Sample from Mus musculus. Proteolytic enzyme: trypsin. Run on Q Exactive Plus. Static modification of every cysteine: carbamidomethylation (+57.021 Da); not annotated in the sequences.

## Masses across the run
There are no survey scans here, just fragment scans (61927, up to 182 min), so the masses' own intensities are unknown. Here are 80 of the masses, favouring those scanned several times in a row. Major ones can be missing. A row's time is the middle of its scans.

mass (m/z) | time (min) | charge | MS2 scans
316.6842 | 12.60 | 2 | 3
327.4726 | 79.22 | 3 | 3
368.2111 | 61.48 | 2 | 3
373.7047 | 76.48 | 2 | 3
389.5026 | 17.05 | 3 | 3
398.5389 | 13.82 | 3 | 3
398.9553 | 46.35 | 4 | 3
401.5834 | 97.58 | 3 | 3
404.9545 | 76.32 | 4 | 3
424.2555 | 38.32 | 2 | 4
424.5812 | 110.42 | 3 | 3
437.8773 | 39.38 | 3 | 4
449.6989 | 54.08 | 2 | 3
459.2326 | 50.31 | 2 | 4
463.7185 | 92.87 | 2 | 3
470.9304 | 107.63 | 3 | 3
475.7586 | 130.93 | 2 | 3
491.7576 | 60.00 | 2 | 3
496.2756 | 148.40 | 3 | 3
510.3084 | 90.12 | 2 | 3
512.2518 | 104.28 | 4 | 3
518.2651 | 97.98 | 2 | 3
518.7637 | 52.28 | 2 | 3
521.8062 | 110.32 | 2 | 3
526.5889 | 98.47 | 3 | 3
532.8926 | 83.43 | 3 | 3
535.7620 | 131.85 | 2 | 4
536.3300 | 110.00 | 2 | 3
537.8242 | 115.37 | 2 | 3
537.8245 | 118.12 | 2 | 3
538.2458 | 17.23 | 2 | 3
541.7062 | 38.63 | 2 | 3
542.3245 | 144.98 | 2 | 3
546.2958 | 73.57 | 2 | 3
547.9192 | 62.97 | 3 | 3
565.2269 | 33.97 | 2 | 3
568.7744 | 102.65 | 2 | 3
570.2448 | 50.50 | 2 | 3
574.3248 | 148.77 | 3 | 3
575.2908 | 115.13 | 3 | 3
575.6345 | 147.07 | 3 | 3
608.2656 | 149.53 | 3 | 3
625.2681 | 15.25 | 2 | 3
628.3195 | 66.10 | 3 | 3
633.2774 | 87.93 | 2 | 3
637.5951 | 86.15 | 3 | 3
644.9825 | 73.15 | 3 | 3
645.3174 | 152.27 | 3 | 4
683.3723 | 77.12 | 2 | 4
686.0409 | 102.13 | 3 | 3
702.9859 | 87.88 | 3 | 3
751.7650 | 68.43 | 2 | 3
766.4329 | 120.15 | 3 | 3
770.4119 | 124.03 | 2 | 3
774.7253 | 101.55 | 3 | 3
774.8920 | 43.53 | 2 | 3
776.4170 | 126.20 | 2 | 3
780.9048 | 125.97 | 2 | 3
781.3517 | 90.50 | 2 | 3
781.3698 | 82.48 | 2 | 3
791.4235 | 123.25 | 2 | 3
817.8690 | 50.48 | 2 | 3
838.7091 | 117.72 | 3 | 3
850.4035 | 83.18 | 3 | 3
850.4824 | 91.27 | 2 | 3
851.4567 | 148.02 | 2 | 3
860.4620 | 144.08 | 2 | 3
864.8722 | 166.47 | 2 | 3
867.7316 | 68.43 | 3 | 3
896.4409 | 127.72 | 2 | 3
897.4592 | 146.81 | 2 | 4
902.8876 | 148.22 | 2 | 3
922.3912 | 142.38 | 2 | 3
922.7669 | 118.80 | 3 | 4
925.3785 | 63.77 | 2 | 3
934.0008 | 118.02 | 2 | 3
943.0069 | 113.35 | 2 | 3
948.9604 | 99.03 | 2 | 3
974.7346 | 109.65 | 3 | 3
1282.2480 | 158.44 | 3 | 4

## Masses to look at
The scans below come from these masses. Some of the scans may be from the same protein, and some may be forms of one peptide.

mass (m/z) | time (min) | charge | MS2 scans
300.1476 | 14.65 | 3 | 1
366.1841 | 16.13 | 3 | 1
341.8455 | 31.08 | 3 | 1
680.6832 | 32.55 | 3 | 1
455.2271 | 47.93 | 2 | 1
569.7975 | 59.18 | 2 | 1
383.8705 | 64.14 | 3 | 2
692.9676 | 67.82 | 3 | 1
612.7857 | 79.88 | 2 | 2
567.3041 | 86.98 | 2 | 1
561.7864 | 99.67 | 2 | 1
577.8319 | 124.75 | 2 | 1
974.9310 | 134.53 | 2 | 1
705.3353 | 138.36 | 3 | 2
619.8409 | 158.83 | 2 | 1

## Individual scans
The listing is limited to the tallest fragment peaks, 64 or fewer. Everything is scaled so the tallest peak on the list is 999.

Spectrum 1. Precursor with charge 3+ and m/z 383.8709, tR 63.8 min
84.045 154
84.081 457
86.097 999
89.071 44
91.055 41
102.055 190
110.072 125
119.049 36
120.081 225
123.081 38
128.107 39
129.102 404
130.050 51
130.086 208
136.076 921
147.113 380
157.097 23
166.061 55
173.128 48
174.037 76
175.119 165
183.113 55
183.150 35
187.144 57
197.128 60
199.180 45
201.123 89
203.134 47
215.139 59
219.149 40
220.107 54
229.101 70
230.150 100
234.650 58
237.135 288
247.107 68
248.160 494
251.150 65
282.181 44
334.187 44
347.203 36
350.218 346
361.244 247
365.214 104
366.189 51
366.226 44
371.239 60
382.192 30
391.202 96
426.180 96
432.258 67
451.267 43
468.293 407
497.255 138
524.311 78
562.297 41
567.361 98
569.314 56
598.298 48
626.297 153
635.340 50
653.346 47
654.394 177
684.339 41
Call: VHLM(ox)EYITK 99%
Fragment assignments: imm L/I = 86.10, imm Y = 136.08, y2 = 248.16, imm K-NH3 = 84.08, y1-H2O = 129.10, y1 = 147.11, b3 = 350.22, b2 = 237.14, y3 = 361.24, y1-NH3 = 130.09, imm E = 102.06, imm E-H2O = 84.05, b5 = 626.30, b4 = 497.26, imm H = 110.07, y2-H2O = 230.15, y4 = 524.31, internal HL = 251.15, internal IT-H2O = 197.13, internal IT = 215.14, internal IT-CO = 187.14, y5-H2O = 635.34, a5 = 598.30, y5 = 653.35, b5-CH4SO = 562.30

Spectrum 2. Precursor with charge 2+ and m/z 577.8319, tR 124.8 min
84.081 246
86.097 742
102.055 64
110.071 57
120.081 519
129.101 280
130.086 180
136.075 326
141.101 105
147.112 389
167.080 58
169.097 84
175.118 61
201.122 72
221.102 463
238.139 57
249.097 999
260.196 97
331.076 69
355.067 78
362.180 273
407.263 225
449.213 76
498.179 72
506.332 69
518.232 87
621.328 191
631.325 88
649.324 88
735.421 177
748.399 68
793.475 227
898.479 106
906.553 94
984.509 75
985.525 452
Call: (pyro)-QHLSSIVFIK 99%
Fragment assignments: b2 = 249.10, imm L/I = 86.10, imm F = 120.08, a2 = 221.10, y1 = 147.11, y1-H2O = 129.10, b3 = 362.18, imm K-NH3 = 84.08, y7 = 793.48, y3 = 407.26, a6 = 621.33, y1-NH3 = 130.09, y2 = 260.20, y8 = 906.55, b6-H2O = 631.33, b6 = 649.32, b5-H2O = 518.23, b4 = 449.21, internal LS = 201.12, y4 = 506.33, b7 = 748.40, imm H = 110.07

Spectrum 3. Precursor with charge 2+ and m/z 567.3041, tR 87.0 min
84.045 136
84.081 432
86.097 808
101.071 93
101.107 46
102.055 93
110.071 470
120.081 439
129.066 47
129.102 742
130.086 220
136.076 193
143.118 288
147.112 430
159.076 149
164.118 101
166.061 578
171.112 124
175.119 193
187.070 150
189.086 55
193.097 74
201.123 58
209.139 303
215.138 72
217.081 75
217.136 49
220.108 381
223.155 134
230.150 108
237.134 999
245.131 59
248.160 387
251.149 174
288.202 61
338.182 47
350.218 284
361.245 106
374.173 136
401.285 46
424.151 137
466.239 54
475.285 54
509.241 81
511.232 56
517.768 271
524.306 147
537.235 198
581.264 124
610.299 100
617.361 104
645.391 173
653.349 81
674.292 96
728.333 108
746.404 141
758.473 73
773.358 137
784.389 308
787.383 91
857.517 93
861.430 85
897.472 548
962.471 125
Relative to scan 1, this peptide measures about 16.00 Da lighter. Shared peaks include scan 1's b2, b3, y1, y2, y3, y4 and y5. Moved by the same mass: scan 1's b5 to 610.30.
Call: VHLMEYITK 99%
Fragment assignments: b2 = 237.13, imm L/I = 86.10, y1-H2O = 129.10, y7 = 897.47, imm H = 110.07, imm K-NH3 = 84.08, y1 = 147.11, y2 = 248.16, y6 = 784.39, a2 = 209.14, b3 = 350.22, y8++ = 517.77, y1-NH3 = 130.09, internal LMEY = 537.24, imm Y = 136.08, internal HL = 251.15, y4 = 524.31, internal MEY = 424.15, b6 = 773.36, internal LME = 374.17, imm E-H2O = 84.05, internal HL-CO = 223.16, y2-H2O = 230.15, y3 = 361.25, b5 = 610.30, imm E = 102.06, y5 = 653.35, internal IT = 215.14, internal LM = 245.13, internal HLME = 511.23, internal LM-CO = 217.14, imm K = 101.11

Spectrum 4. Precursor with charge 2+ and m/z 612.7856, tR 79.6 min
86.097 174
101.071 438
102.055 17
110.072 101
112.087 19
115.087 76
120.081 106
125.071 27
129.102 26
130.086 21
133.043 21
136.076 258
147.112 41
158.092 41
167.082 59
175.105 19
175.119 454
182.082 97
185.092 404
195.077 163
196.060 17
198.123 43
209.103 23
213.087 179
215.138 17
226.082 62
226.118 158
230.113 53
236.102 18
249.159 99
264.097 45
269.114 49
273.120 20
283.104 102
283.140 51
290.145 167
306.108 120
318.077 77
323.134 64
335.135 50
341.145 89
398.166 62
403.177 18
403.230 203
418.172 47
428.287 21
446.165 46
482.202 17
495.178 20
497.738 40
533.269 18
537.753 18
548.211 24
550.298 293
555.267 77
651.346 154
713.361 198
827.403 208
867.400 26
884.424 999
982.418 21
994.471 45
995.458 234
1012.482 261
Call: DPQGNYFIDR 99%
Fragment assignments: y7 = 884.42, y1 = 175.12, imm Q = 101.07, a2 = 185.09, y4 = 550.30, y8 = 1012.48, imm Y = 136.08, y8-NH3 = 995.46, y6 = 827.40, y3 = 403.23, y5 = 713.36, b2 = 213.09, imm L/I = 86.10, y2 = 290.15, b2-H2O = 195.08, internal PQ = 226.12, imm F = 120.08, b3 = 341.15, y9++ = 555.27, b3-H2O = 323.13, b4 = 398.17, internal PQG = 283.14, internal GNY = 335.14, y8-H2O = 994.47, internal PQ-CO = 198.12, y1-NH3 = 158.09, y8-H2O++ = 497.74, y7-NH3 = 867.40, y2-NH3 = 273.12, b5-NH3 = 495.18, imm R-NH3 = 112.09, y4-NH3 = 533.27, internal GNYF = 482.20

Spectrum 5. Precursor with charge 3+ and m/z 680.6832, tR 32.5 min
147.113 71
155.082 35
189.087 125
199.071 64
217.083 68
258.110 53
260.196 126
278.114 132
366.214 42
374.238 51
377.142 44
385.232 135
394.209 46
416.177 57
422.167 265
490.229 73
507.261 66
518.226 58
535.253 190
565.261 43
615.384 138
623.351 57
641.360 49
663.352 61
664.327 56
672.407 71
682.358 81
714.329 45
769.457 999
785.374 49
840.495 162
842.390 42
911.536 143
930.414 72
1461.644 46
Call: DTQAEKQEQAAAPGPAATKK 90%
Fragment assignments: y8 = 769.46, y9 = 840.50, y10 = 911.54, y6 = 615.38, y8++ = 385.23, a2 = 189.09, b8 = 930.41, y1 = 147.11, y7 = 672.41, b2 = 217.08, b2-H2O = 199.07, b4 = 416.18, internal QE = 258.11, internal PGPAA = 394.21, b10++ = 565.26, internal PG = 155.08

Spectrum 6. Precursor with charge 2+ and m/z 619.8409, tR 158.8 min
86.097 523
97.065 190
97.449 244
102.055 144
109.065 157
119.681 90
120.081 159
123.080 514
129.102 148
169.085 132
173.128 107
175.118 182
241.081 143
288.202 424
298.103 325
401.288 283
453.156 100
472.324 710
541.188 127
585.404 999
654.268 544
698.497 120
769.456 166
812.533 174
Call: (pyro)-QGEENLLAILR 99%
Fragment assignments: y5 = 585.40, y4 = 472.32, b6 = 654.27, imm L/I = 86.10, y2 = 288.20, b3 = 298.10, y3 = 401.29, y1 = 175.12, y7 = 812.53, imm E = 102.06, b5 = 541.19, y6 = 698.50

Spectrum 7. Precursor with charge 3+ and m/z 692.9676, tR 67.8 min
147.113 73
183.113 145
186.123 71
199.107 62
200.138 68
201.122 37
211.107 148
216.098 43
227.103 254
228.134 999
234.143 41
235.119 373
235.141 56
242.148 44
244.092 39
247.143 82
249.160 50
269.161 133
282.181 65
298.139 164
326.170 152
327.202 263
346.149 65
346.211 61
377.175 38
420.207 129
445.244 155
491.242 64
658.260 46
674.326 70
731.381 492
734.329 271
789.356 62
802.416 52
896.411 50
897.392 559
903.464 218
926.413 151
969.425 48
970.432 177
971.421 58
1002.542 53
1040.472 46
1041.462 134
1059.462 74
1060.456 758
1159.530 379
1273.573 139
Call: not identified

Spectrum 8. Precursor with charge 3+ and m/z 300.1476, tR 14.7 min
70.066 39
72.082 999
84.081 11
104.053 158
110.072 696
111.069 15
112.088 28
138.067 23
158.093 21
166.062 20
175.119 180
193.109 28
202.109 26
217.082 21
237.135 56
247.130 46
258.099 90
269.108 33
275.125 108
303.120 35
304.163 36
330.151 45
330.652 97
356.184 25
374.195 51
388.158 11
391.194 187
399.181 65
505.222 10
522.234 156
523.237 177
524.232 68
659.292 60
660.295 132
Call: VHHMSER selected as M+3 99%
Fragment assignments: imm V = 72.08, imm H = 110.07, y3 = 391.19, y1 = 175.12, y4 isotope = 523.24, imm M = 104.05, y4 = 522.23, y5 isotope = 660.30, internal HH = 275.13, y5++ isotope = 330.65, y5 = 659.29, b2 = 237.14, b3 = 374.20, internal HH-CO = 247.13, y5++ = 330.15, y2 = 304.16, internal HM = 269.11, imm R-NH3 = 112.09, b3-H2O = 356.18, internal SE = 217.08, y1-NH3 = 158.09

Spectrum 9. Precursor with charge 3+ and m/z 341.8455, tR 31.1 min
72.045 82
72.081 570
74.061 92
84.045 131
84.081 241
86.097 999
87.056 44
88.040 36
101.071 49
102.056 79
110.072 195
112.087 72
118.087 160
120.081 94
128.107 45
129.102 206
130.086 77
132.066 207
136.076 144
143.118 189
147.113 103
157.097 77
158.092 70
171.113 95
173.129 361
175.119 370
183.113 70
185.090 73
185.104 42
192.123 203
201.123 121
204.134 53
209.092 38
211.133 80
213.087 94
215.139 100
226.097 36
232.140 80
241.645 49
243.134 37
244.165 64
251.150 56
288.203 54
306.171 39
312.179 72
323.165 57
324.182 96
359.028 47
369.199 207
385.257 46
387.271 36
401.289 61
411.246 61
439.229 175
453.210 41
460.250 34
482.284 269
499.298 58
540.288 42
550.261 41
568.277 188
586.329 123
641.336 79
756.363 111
Call: VAPDTEVHR 99%
Fragment assignments: imm V = 72.08, y1 = 175.12, imm H = 110.07, a2 = 143.12, imm E-H2O = 84.05, y6 = 756.36, b2 = 171.11, imm T = 74.06, imm E = 102.06, y5 = 641.34, y2 = 312.18, imm R-NH3 = 112.09, y1-NH3 = 158.09, y3 = 411.25, y4 = 540.29, imm D = 88.04

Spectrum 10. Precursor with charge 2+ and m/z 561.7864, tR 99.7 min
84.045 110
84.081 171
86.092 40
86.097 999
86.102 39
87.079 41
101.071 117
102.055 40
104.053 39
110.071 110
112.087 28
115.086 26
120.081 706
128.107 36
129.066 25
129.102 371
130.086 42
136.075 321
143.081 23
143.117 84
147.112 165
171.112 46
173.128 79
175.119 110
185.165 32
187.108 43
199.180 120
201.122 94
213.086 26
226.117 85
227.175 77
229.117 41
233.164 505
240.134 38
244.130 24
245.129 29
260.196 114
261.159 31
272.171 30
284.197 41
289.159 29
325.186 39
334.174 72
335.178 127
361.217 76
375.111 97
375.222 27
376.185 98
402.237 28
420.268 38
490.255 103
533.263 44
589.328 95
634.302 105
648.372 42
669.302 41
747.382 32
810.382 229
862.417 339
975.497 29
Call: FIDLSGDDIK 99%
Fragment assignments: imm L/I = 86.10, imm F = 120.08, a2 = 233.16, y1-H2O = 129.10, y8 = 862.42, imm K-NH3 = 84.08, y1 = 147.11, y2 = 260.20, y6 = 634.30, b3 = 376.19, internal SGDD = 375.11, internal LS = 201.12, internal LS-CO = 173.13, y1-NH3 = 130.09, internal ID = 229.12, y7 = 747.38, b2 = 261.16, y9 = 975.50, y3 = 375.22

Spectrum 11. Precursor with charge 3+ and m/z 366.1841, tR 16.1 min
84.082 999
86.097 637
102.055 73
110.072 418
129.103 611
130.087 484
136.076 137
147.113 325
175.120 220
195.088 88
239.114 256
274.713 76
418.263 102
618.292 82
Call: THTHSDSALK 90%
Fragment assignments: imm K-NH3 = 84.08, imm L/I = 86.10, y1-H2O = 129.10, y1-NH3 = 130.09, imm H = 110.07, y1 = 147.11, b2 = 239.11, y4 = 418.26

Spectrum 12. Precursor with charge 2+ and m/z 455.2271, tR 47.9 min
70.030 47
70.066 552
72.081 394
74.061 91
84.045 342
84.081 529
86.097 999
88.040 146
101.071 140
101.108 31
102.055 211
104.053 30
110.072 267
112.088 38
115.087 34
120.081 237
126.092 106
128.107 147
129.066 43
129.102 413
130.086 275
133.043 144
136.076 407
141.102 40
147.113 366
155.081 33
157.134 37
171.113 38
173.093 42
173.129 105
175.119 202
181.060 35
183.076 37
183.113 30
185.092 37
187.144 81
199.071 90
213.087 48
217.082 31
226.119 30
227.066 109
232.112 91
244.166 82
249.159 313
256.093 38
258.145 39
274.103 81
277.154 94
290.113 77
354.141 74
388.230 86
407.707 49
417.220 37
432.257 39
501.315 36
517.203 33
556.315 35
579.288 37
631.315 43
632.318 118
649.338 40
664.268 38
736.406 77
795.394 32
Call: DTHYFVK 95%
Fragment assignments: imm K-NH3 = 84.08, y1-H2O = 129.10, imm Y = 136.08, imm V = 72.08, y1 = 147.11, y1-NH3 = 130.09, imm H = 110.07, imm F = 120.08, a1 = 88.04, imm T = 74.06, b2-H2O = 199.07, b3 = 354.14, b5 = 664.27, y4 = 556.32, b4 = 517.20, imm K = 101.11, b2 = 217.08

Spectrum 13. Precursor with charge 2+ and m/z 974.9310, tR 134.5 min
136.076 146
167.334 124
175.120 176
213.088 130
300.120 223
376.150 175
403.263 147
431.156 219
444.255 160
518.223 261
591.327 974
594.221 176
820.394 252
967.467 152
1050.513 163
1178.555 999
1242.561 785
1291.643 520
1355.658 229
Call: YPDSMLGAM(ox)FGGDFPTAR 90%
Fragment assignments: y12-CH4SO = 1178.56, y5 = 591.33, y12 = 1242.56, y13-CH4SO = 1291.64, y8 = 820.39, y13 = 1355.66, internal PDS = 300.12, y1 = 175.12, b5 = 594.22, b3 = 376.15, y4 = 444.26, y9 = 967.47, imm Y = 136.08, internal PD = 213.09

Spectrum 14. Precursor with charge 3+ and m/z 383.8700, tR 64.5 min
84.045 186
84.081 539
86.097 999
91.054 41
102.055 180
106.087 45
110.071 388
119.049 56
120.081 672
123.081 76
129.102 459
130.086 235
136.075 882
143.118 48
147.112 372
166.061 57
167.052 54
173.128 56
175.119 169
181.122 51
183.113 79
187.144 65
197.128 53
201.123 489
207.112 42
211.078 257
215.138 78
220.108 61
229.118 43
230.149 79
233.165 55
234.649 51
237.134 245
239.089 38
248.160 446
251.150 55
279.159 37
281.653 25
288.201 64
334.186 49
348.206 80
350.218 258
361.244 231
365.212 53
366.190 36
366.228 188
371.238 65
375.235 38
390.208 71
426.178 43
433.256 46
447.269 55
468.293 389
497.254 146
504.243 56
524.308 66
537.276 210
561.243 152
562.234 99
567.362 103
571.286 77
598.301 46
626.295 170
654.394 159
The same precursor as scan 1. Recurring here: that scan's b2, b3, b4, b5, y1, y2, y3 and y4.
Call: VHLM(ox)EYITK 99%
Fragment assignments: imm L/I = 86.10, imm Y = 136.08, imm K-NH3 = 84.08, y1-H2O = 129.10, y2 = 248.16, imm H = 110.07, y1 = 147.11, b3 = 350.22, b2 = 237.13, y1-NH3 = 130.09, y3 = 361.24, imm E-H2O = 84.05, imm E = 102.06, b5 = 626.30, b4 = 497.25, y2-H2O = 230.15, internal IT = 215.14, y4 = 524.31, internal IT-CO = 187.14, internal HL = 251.15, internal IT-H2O = 197.13, a5 = 598.30, b4-CH4SO = 433.26

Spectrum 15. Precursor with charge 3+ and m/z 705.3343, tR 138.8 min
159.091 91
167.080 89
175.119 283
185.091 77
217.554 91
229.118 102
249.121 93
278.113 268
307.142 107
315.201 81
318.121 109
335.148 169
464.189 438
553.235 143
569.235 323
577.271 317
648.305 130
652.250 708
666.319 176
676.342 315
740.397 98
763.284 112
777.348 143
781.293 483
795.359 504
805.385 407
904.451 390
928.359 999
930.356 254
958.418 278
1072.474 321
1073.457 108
Call: CPDPVPMEPSVVEVICER selected as M+1 90%
Fragment assignments: y3 = 464.19, y6 = 805.39, y7 = 904.45, b5 = 569.24, y4 = 577.27, y5 = 676.34, y1 = 175.12

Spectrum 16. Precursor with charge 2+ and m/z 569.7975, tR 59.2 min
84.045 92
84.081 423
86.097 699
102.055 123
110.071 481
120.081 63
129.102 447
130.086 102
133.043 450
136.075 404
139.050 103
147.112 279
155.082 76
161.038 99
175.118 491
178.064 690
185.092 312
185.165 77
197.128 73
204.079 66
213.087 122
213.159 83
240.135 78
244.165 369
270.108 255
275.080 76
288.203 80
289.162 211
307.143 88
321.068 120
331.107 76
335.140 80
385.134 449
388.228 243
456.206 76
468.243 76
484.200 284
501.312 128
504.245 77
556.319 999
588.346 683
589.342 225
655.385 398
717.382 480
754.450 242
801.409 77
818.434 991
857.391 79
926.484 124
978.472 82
Call: DPGDVVPVGQR 99%
Fragment assignments: y5 = 556.32, y1 = 175.12, b4 = 385.13, y6 = 655.39, a2 = 185.09, b5 = 484.20, b3 = 270.11, y7 = 754.45, b2 = 213.09, imm Q-NH3 = 84.05, internal PGDVV = 468.24, a5 = 456.21

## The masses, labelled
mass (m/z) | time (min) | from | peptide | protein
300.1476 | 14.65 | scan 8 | VHHMSER selected as M+3 | Kctd6
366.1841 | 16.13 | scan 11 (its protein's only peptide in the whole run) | THTHSDSALK | Bltp1 (rests on one peptide)
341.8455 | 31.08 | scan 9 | VAPDTEVHR | Cspg4
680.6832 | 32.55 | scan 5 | DTQAEKQEQAAAPGPAATKK | Cend1
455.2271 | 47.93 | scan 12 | DTHYFVK | Tenm2 (or a close relative)
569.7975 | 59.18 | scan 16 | DPGDVVPVGQR | Itm2b
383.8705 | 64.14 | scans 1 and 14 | VHLM(ox)EYITK | Kctd6
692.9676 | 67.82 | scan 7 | no label | -
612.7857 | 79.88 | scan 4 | DPQGNYFIDR | Kctd6
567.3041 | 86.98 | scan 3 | VHLMEYITK | Kctd6
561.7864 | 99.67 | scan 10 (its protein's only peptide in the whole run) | FIDLSGDDIK | Syndig1 (rests on one peptide)
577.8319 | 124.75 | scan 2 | (pyro)-QHLSSIVFIK | Eef1e1
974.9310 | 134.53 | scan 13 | YPDSMLGAM(ox)FGGDFPTAR | Kctd6
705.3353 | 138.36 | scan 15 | CPDPVPMEPSVVEVICER selected as M+1 | Vps51
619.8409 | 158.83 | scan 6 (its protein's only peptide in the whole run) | (pyro)-QGEENLLAILR | Slc35f1 (rests on one peptide)

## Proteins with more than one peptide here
- Scans 1, 3, 4, 8, 13 and 14: 4 peptides of BTB/POZ domain-containing protein KCTD6 (Kctd6, Q8BNL5). These scans cover residues 33-60, 192-200 and 210-216 of its 237 residues.